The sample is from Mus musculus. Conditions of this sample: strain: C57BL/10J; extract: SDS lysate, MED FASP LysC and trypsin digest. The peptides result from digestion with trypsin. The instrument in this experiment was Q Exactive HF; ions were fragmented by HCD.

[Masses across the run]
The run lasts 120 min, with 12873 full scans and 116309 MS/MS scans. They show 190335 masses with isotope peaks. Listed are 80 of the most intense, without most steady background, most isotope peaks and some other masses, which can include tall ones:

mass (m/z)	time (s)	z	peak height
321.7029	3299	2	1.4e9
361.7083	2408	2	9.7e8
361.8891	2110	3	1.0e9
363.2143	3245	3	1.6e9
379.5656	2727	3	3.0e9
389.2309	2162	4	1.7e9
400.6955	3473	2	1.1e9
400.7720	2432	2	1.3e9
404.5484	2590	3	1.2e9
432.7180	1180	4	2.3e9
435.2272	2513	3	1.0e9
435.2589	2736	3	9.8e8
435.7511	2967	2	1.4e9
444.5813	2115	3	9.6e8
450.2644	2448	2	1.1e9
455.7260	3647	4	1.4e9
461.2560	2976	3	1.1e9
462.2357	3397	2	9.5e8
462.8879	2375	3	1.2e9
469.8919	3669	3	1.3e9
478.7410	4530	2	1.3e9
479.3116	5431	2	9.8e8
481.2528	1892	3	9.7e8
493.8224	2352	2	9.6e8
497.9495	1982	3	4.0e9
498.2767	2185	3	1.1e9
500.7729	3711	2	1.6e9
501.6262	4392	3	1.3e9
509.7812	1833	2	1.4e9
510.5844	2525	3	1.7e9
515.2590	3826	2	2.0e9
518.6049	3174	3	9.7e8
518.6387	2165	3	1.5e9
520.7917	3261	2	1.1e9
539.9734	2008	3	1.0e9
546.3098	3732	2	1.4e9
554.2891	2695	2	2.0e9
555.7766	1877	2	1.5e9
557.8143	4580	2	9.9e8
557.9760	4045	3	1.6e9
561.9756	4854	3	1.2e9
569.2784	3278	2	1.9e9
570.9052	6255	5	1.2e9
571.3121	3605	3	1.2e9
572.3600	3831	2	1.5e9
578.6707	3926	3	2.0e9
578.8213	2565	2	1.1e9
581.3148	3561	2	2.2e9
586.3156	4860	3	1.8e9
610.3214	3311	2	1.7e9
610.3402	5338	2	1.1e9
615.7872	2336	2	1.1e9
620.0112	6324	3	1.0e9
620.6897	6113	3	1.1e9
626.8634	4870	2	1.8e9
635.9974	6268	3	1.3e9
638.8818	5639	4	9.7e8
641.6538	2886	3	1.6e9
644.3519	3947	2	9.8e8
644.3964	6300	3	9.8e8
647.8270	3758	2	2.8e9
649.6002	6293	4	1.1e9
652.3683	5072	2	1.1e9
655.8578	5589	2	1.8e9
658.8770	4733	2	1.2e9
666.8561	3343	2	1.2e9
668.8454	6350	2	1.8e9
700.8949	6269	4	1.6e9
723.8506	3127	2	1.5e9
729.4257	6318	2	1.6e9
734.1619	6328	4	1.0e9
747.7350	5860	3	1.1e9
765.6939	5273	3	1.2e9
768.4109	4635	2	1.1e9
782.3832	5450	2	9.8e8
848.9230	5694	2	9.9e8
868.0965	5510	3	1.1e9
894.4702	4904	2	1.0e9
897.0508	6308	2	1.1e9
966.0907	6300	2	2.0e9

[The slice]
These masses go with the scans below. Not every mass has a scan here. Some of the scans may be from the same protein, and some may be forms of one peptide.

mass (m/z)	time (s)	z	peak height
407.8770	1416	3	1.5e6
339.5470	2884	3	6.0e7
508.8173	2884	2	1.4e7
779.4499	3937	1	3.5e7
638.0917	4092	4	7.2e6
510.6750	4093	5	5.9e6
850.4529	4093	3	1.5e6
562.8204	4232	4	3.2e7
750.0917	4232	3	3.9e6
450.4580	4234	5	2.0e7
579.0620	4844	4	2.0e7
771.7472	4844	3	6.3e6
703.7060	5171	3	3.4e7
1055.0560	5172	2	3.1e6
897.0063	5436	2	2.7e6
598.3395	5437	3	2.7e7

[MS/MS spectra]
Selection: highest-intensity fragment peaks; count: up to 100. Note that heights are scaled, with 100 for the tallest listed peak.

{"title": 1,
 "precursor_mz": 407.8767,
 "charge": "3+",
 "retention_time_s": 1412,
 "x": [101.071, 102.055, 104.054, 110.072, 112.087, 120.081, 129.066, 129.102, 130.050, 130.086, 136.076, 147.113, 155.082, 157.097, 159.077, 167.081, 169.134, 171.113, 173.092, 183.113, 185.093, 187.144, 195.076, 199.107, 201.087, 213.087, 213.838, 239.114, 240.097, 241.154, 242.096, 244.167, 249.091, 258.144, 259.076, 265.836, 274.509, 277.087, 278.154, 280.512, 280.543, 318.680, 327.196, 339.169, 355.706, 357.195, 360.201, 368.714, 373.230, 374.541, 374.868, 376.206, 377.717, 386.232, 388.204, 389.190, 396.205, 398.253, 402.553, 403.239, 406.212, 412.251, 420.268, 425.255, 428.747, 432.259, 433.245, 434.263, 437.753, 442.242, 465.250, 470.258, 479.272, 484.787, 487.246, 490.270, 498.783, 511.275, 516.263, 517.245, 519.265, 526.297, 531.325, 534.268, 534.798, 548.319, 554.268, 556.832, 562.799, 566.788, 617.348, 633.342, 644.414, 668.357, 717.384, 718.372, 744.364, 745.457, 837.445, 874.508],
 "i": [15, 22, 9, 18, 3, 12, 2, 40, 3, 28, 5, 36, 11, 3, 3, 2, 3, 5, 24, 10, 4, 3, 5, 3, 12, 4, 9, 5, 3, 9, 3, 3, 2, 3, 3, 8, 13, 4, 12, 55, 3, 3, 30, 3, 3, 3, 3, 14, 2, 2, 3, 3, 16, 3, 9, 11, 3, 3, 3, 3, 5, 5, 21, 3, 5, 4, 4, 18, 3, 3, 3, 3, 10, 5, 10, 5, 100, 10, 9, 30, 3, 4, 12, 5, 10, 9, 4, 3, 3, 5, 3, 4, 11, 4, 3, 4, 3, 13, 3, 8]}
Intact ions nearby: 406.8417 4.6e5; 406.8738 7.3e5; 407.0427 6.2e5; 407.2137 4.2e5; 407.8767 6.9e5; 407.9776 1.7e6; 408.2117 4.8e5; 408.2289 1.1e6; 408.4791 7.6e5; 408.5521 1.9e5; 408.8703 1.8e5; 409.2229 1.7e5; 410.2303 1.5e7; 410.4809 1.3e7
Annotated peaks: y1 (147.113), y3 (432.259), y4 (531.325), y5 (644.414), y6 (745.457), y6^2+ (373.230), y7 (874.508), y7^2+ (437.753), y8^2+ (511.275), b2 (201.087), y1-H2O (129.102), y1-NH3 (130.086), y2-H2O (258.144), y7-H2O^2+ (428.747), y8-CH4SO^2+ (479.272), y9-H2O^2+ (566.788), a2 (173.092), imm(E) (102.055), imm(M) (104.054), imm(R-NH3) (112.087)
Peptide call: AEM(+15.99)ETLVREK
Probability correct: 99%
Could also be: none close

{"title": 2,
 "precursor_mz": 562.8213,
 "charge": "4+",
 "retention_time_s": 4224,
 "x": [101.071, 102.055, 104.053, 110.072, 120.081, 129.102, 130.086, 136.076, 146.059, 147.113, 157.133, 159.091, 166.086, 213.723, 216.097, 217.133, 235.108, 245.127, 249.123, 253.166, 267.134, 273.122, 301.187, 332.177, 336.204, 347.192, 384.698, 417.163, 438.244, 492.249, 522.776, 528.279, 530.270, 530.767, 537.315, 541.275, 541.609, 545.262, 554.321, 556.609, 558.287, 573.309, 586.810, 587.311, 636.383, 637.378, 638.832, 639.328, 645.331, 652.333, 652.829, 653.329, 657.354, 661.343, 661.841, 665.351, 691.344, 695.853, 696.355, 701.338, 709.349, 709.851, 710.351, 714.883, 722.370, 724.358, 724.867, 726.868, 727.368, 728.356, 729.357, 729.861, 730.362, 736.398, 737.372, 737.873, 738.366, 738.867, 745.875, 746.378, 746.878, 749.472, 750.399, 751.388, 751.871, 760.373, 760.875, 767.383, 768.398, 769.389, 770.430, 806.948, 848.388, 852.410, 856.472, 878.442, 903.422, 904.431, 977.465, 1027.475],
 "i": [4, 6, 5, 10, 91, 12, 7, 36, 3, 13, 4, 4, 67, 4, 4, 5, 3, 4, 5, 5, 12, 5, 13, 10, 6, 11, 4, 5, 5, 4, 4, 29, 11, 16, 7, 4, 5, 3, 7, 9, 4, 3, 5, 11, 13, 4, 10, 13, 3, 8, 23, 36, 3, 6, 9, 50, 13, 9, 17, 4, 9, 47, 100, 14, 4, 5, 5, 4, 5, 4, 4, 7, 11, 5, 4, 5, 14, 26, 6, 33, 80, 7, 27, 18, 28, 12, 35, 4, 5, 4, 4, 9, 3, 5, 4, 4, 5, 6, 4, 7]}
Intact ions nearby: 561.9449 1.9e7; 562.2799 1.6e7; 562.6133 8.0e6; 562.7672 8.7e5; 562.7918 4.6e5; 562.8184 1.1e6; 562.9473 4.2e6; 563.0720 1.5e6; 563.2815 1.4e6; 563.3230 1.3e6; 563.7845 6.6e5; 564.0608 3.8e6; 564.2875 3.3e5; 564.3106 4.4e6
Annotated peaks: y1 (147.113), y3 (301.187), y4 (438.244), y5 (537.315), y6 (636.383), y7 (749.472), b9^2+ (522.776), b12^2+ (665.351), b13^2+ (714.883), b14^2+ (750.399), b15^2+ (806.948), b16^2+ (856.472), y1-H2O (129.102), y1-NH3 (130.086), b2-NH3^2+ (120.081), VVH internal (336.204), imm(H) (110.072), imm(Y) (136.076)
Peptide call: VRGVDRTPYLGDVAIVVHPGK
Probability correct: 90%
Could also be: none close

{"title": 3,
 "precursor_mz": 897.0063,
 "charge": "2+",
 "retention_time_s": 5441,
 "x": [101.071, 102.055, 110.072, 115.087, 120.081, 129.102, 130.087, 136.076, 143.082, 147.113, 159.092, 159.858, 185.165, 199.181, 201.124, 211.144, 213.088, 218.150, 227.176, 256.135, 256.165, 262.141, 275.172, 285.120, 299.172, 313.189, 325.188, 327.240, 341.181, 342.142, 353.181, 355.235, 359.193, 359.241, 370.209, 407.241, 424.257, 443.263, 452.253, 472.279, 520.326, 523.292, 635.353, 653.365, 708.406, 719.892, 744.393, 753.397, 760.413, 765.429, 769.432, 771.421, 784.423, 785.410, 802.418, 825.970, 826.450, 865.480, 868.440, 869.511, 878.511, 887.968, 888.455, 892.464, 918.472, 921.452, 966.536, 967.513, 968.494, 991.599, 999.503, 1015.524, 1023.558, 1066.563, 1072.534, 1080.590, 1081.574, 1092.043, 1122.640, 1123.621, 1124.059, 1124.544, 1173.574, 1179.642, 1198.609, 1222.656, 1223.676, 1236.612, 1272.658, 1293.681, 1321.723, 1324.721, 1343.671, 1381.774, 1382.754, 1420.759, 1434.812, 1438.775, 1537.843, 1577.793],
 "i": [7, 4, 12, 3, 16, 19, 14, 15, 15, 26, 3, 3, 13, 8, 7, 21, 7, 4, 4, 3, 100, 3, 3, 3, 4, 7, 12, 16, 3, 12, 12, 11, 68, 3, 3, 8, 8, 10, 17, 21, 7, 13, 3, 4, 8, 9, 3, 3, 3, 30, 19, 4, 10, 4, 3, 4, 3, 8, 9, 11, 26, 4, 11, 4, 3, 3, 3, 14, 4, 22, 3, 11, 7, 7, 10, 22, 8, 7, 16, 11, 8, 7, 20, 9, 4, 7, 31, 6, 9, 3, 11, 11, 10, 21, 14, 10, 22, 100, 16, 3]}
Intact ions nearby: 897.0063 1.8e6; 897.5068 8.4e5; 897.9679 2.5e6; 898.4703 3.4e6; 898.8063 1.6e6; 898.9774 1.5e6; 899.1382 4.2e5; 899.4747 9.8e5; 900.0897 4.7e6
Annotated peaks: y1 (147.113), y2 (262.141), y3 (359.193), y4 (472.279), y6 (708.406), y7 (765.429), y8 (878.511), y9 (991.599), y10 (1122.640), y11 (1223.676), y12 (1324.721), y13 (1381.774), y14 (1438.775), y14^2+ (719.892), y15 (1537.843), y15^2+ (769.432), y16^2+ (825.970), b2 (143.082), b3 (256.165), b4 (355.235), b9 (802.418), b13 (1222.656), b14 (1321.723), b15 (1434.812), y1-H2O (129.102), y1-NH3 (130.087), y3-H2O (341.181), y14-H2O (1420.759), y15-H2O^2+ (760.413), b8-H2O (653.365), a2 (115.087), a4 (327.240), II-CO internal (199.181), LP internal (211.144), PD internal (213.088), II internal (227.176), IGHV internal (407.241), imm(H) (110.072)
Peptide call: AALVGGTTMIIGHVLPDK
Probability correct: 99%
Could also be: none close

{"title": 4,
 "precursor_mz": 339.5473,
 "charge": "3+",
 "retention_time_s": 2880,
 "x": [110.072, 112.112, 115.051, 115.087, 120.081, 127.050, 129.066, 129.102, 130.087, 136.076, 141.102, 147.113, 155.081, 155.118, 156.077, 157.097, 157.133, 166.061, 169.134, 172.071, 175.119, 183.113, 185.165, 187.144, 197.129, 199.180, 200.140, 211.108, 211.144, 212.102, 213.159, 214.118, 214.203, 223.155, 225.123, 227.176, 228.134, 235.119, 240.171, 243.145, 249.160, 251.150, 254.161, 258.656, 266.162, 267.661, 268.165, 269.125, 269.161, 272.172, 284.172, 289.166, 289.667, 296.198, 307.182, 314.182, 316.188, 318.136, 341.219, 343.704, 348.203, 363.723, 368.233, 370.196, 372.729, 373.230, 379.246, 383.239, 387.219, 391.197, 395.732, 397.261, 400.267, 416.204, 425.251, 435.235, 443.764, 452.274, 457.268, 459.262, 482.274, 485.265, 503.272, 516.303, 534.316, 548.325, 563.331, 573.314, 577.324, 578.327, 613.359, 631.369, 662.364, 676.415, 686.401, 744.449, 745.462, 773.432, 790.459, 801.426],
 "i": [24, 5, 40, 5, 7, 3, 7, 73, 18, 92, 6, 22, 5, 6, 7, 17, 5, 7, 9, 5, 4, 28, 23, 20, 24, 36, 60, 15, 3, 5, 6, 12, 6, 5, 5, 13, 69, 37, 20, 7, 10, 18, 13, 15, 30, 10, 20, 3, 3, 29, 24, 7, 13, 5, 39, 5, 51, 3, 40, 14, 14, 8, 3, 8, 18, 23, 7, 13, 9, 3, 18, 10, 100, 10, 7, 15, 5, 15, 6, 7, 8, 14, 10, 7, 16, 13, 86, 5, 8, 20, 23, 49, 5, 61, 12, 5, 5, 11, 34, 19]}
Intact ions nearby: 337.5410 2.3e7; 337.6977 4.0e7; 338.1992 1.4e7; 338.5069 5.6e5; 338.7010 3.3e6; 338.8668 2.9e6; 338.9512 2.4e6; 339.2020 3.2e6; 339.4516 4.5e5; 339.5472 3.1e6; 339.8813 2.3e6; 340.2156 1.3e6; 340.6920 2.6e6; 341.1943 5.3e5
Annotated peaks: y1 (147.113), y3 (400.267), y4 (563.331), y5 (676.415), y6 (790.459), y6^2+ (395.732), y7^2+ (452.274), b2 (227.176), b3 (341.219), y1-H2O (129.102), y1-NH3 (130.087), y3-NH3 (383.239), y6-NH3 (773.432), y6-NH3^2+ (387.219), y7-NH3^2+ (443.764), a2 (199.180), NLY internal (391.197), imm(Y) (136.076)
Peptide call: ILNLYPRK
Probability correct: 99%
Could also be: none close

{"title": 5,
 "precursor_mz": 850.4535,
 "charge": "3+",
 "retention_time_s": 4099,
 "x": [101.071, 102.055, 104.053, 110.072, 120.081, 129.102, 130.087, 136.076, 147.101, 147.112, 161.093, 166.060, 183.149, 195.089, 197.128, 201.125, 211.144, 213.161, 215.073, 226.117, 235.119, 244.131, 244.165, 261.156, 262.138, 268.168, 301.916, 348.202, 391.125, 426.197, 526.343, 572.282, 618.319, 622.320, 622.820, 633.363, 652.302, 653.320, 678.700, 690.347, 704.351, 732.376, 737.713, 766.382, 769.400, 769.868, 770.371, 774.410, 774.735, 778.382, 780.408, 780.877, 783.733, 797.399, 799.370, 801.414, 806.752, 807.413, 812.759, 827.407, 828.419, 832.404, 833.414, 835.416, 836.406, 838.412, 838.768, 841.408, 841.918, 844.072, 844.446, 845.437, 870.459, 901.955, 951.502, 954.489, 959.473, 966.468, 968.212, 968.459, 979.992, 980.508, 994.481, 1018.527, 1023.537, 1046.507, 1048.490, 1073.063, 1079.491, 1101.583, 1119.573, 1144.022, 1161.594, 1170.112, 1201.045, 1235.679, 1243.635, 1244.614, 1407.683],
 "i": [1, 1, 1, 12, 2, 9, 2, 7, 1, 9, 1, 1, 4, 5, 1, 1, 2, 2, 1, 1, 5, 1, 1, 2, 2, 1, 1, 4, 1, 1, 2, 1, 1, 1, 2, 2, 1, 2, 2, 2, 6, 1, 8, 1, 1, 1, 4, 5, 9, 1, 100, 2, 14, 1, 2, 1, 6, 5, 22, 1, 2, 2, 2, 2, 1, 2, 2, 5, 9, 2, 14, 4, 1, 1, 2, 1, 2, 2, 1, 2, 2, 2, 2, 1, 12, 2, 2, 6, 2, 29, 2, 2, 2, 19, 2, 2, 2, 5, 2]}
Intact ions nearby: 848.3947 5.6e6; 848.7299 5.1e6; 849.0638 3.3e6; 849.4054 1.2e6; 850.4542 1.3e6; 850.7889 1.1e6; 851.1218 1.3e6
Annotated peaks: y1 (147.112), y3 (261.156), y16^2+ (901.955), y17^2+ (951.502), y19^2+ (1023.537), y20^2+ (1073.063), y21^2+ (1101.583), y22^2+ (1170.112), y22^3+ (780.408), y23^3+ (812.759), b2 (211.144), b3 (348.202), b14^2+ (732.376), y1-H2O (129.102), y1-NH3 (130.087), y3-NH3 (244.131), y22-NH3^2+ (1161.594), a2 (183.149), prec-H2O^3+ (844.446), imm(Q) (101.071), imm(E) (102.055), imm(M) (104.053), imm(H) (110.072)
Peptide call: IPHGVSGVQDRMSVVWERGVVGGK
Probability correct: 90%
Could also be: none close

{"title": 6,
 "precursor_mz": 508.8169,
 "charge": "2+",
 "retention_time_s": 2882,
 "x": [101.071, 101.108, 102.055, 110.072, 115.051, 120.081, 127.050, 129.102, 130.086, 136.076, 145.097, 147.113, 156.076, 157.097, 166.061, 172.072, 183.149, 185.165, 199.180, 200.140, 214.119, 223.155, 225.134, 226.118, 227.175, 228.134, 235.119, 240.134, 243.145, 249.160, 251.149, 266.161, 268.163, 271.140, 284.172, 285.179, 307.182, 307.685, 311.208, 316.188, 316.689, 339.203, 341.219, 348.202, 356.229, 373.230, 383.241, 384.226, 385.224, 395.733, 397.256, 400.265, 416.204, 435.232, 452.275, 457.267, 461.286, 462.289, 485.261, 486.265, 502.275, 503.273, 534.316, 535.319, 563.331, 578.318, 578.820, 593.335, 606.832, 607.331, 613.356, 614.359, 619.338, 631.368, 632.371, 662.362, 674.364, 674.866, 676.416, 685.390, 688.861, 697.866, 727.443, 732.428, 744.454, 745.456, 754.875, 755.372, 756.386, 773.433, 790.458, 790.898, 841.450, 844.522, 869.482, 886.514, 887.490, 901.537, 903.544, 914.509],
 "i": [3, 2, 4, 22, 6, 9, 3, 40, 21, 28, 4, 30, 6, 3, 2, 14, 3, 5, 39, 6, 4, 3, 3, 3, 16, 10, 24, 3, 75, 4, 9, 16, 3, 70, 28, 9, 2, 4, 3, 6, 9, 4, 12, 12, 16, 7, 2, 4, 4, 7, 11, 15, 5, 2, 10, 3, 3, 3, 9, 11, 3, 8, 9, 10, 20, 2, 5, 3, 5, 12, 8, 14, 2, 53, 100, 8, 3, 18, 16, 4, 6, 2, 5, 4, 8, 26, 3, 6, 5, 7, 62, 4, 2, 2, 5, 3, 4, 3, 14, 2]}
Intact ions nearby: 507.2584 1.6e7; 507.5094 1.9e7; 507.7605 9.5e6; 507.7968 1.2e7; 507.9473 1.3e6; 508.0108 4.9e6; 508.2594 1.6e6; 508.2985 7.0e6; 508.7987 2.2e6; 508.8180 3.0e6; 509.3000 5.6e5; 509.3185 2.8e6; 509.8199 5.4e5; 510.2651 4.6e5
The same neutral mass as scan 4, in a different charge state and at about the same time. Recurring here: scan 4's b3, y1, y3, y4, y5, y6, y6^2+ and y7^2+.
Annotated peaks: y1 (147.113), y3 (400.265), y4 (563.331), y5 (676.416), y6 (790.458), y6^2+ (395.733), y7 (903.544), y7^2+ (452.275), b2 (227.175), b3 (341.219), y1-H2O (129.102), y1-NH3 (130.086), y3-NH3 (383.241), y6-NH3 (773.433), y7-NH3 (886.514), a2 (199.180), imm(K) (101.108), imm(Y) (136.076)
Peptide call: ILNLYPRK
Probability correct: 99%
Could also be: none close

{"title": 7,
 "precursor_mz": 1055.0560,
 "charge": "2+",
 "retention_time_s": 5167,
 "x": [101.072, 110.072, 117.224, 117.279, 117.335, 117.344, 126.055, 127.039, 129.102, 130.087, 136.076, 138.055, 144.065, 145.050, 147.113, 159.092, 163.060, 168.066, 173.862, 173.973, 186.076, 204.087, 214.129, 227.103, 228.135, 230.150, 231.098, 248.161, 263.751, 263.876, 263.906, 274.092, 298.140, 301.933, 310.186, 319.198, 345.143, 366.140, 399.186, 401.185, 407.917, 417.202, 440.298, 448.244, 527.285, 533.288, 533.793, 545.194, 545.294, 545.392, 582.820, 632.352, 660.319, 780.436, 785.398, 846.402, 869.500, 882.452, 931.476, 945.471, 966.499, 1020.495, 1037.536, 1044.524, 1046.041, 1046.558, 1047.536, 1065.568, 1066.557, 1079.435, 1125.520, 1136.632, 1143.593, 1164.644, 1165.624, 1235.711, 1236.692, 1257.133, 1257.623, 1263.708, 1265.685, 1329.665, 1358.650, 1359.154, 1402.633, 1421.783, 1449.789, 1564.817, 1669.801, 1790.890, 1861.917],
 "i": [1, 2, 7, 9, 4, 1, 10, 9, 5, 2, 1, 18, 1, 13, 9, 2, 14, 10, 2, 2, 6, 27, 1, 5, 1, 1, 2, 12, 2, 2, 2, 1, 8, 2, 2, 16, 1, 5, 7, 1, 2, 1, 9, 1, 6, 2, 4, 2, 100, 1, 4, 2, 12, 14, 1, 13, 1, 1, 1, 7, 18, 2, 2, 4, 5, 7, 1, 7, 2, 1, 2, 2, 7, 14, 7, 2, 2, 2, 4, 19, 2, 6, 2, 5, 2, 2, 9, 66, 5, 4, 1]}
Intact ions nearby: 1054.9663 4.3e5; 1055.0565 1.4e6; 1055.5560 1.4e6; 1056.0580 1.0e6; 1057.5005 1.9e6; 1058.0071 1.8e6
Annotated peaks: y1 (147.113), y2 (248.161), y3 (319.198), y4 (448.244), y5 (545.294), y6 (660.319), y7 (846.402), y8 (945.471), y9 (1044.524), y10 (1143.593), y12 (1329.665), y16 (1669.801), b2 (214.129), b4 (440.298), b8 (780.436), b10 (966.499), b11 (1065.568), b11^2+ (533.288), b12 (1164.644), b12^2+ (582.820), b13 (1263.708), b13^2+ (632.352), b14 (1449.789), b15 (1564.817), b17 (1790.890), b18 (1861.917), b18^2+ (931.476), y1-H2O (129.102), y1-NH3 (130.087), y2-H2O (230.150), y5-H2O (527.285), b3-NH3 (310.186), a13 (1235.711), a14 (1421.783), prec-H2O^2+ (1046.041), prec-NH3^2+ (1046.558), PE internal (227.103), PEA internal (298.140), PEAT internal (399.186), VWD internal (401.185), imm(W) (159.092)
Peptide call: GRIIPGADADVVVWDPEATK
Probability correct: 99%
Could also be: none close

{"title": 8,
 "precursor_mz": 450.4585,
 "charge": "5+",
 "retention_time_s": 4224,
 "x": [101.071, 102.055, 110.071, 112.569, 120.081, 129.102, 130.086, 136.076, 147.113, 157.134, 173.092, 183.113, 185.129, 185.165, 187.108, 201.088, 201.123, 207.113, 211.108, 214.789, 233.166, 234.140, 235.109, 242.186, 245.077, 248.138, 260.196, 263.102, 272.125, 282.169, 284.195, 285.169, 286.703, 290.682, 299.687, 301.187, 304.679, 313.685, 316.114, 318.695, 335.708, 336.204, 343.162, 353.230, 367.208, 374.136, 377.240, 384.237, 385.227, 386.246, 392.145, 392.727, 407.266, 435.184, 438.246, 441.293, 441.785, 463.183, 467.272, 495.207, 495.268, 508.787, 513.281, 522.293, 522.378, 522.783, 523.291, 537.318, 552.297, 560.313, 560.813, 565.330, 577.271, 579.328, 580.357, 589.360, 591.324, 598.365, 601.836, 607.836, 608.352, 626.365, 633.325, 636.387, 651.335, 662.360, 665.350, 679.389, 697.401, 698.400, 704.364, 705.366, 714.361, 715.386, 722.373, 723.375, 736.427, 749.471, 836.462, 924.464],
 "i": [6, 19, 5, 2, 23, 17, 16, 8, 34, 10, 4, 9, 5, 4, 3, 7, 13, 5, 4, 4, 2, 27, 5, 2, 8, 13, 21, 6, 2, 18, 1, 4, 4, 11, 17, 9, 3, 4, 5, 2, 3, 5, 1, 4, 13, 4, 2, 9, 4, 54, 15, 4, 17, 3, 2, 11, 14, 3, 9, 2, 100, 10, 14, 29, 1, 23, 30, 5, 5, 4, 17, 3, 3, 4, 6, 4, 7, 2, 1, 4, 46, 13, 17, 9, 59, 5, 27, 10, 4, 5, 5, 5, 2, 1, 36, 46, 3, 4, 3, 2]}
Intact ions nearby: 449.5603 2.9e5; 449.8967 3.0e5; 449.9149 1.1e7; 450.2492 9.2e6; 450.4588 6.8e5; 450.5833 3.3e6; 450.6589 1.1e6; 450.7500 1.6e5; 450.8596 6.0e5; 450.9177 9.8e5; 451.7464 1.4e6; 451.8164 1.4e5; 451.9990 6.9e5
Same neutral mass as scan 2, in a different charge state and at about the same time. Recurring here: scan 2's b9^2+, b12^2+, y1, y3, y4, y5, y6 and y7.
Annotated peaks: y1 (147.113), y3 (301.187), y4 (438.246), y5 (537.318), y6 (636.387), y6^2+ (318.695), y7 (749.471), b7^2+ (392.727), b9^2+ (522.783), b10^2+ (579.328), b11^2+ (607.836), b12^2+ (665.350), y1-H2O (129.102), y1-NH3 (130.086), y2-NH3 (187.108), b2-NH3^2+ (120.081), imm(H) (110.071), imm(Y) (136.076)
Peptide call: VRGVDRTPYLGDVAIVVHPGK
Probability correct: 99%
Could also be: none close
Looks chimeric with: EVRQLAEDFLK, charge 3, m/z 449.91; its peaks: y2 (260.196), y3 (407.266), b4 (513.281), y4 (522.293), b5 (626.365), y5 (651.335), b6 (697.401), y6 (722.373)

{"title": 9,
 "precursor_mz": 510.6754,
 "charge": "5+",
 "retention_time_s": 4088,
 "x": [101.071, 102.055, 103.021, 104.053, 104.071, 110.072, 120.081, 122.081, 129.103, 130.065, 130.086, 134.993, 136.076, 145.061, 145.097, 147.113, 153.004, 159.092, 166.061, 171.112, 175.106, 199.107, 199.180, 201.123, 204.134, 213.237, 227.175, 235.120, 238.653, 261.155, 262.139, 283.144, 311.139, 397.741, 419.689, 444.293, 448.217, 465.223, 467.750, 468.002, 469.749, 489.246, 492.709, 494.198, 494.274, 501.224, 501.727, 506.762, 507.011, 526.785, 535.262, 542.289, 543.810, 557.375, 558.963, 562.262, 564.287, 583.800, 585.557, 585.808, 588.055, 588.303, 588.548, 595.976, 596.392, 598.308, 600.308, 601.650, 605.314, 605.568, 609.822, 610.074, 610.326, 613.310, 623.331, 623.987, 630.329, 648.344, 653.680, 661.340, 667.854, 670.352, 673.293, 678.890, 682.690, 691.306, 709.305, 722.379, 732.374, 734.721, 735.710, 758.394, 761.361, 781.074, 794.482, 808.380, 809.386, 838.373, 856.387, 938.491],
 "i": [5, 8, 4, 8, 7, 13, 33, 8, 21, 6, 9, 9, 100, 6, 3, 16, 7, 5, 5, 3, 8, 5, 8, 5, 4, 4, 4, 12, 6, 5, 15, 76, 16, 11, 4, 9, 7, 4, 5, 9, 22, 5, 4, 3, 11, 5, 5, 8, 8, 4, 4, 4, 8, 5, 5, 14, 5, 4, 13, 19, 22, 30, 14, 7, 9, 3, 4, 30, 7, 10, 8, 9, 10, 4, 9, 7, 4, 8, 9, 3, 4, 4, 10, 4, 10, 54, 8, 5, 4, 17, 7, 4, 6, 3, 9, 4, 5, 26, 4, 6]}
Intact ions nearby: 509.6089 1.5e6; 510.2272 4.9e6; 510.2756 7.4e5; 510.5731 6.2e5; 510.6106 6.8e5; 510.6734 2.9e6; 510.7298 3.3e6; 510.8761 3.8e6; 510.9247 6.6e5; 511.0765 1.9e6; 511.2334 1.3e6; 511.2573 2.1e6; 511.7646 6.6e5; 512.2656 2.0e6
The same neutral mass as scan 5, at another charge and at about the same time. Shared peaks include scan 5's b14^2+, y1 and y3.
Annotated peaks: y1 (147.113), y2 (204.134), y3 (261.155), y9^2+ (494.274), y10^2+ (543.810), y15^3+ (558.963), y16^3+ (601.650), y18^3+ (653.680), y19^3+ (682.690), y21^3+ (734.721), b7 (648.344), b14^2+ (732.374), y1-H2O (129.103), y1-NH3 (130.086), imm(Q) (101.071), imm(E) (102.055), imm(M) (104.053), imm(H) (110.072), imm(W) (159.092)
Peptide call: IPHGVSGVQDRMSVVWERGVVGGK
Probability correct: 90%
Could also be: none close

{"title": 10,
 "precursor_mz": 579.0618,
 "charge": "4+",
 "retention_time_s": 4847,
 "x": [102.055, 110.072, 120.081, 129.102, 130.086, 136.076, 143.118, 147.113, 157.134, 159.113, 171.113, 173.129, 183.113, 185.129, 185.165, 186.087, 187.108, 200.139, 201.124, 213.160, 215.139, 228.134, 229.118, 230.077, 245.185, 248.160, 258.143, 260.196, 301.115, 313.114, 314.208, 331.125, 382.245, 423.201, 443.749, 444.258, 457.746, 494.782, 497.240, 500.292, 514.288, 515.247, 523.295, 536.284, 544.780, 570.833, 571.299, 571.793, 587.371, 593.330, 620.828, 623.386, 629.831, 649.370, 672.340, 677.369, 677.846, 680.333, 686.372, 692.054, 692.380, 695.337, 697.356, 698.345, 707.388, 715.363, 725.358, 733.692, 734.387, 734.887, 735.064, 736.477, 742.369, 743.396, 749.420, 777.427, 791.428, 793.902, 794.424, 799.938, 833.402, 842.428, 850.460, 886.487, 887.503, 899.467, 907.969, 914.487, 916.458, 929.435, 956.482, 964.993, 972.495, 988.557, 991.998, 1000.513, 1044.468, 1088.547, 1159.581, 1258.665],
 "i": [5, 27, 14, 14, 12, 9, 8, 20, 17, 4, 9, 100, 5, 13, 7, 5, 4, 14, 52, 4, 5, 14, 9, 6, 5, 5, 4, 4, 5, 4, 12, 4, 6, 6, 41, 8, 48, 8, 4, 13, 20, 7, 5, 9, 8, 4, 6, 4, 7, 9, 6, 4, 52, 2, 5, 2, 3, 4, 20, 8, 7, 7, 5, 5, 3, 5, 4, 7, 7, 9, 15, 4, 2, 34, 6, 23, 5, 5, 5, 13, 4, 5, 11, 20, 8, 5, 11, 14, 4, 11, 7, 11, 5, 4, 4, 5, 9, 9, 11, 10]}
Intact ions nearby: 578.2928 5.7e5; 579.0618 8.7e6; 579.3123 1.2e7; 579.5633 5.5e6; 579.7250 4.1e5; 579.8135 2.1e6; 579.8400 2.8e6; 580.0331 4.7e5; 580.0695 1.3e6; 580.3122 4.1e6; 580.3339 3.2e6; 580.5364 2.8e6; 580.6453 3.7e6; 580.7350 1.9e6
Annotated peaks: y1 (147.113), y2 (248.160), y5 (593.330), y7 (886.487), y7^2+ (443.749), y9 (1088.547), y9^2+ (544.780), y10 (1159.581), y11 (1258.665), y11^2+ (629.831), y12^2+ (686.372), y13^2+ (743.396), y14^2+ (799.938), y15^2+ (850.460), y16^2+ (907.969), y17^2+ (964.993), y18^2+ (1000.513), b2 (201.124), b3 (314.208), b7 (715.363), y1-H2O (129.102), y1-NH3 (130.086), y11-H2O^2+ (620.828), y12-H2O^2+ (677.369), y13-H2O^2+ (734.387), y13-NH3^2+ (734.887), y14-NH3^2+ (791.428), y16-NH3^2+ (899.467), y17-NH3^2+ (956.482), y18-NH3^2+ (991.998), b2-H2O (183.113), b7-H2O (697.356), a2 (173.129), VA-CO internal (143.118), LA-CO internal (157.134), VA internal (171.113), LA internal (185.129), IV-CO internal (185.165), AN internal (186.087), LN-CO internal (200.139), IV internal (213.160), TL internal (215.139), LN internal (228.134), ND internal (230.077), VAS internal (258.143), AND internal (301.115), NDT-H2O internal (313.114), NDT internal (331.125), imm(H) (110.072), imm(F) (120.081)
Peptide call: SLLANDTLNIVASDHRPFTTK
Probability correct: 99%
Could also be: none close

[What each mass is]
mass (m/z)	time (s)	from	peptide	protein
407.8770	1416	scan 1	AEM(+15.99)ETLVREK	Dpysl5
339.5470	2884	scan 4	ILNLYPRK	Dpysl5
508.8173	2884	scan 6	ILNLYPRK	Dpysl5
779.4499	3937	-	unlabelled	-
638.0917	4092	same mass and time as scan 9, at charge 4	IPHGVSGVQDRMSVVWERGVVGGK	Dpysl5
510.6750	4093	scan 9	IPHGVSGVQDRMSVVWERGVVGGK	Dpysl5
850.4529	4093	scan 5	IPHGVSGVQDRMSVVWERGVVGGK	Dpysl5
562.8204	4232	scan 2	VRGVDRTPYLGDVAIVVHPGK	Dpysl5
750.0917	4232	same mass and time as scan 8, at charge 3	VRGVDRTPYLGDVAIVVHPGK	Dpysl5
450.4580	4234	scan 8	VRGVDRTPYLGDVAIVVHPGK	Dpysl5
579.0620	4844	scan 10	SLLANDTLNIVASDHRPFTTK	Dpysl5
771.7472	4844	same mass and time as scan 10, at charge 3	SLLANDTLNIVASDHRPFTTK	Dpysl5
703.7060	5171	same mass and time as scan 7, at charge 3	GRIIPGADADVVVWDPEATK	Dpysl5
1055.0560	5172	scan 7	GRIIPGADADVVVWDPEATK	Dpysl5
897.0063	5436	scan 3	AALVGGTTMIIGHVLPDK	Dpysl5
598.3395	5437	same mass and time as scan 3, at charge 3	AALVGGTTMIIGHVLPDK	Dpysl5

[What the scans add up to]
- Scans 1, 2, 3, 4, 5, 6, 7, 8, 9 and 10: 7 peptides of Dihydropyrimidinase-related protein 5 (Dpysl5, Q9EQF6). These scans cover residues 88-105, 143-152, 312-332, 344-367, 384-411 and 484-504 of its 564 residues.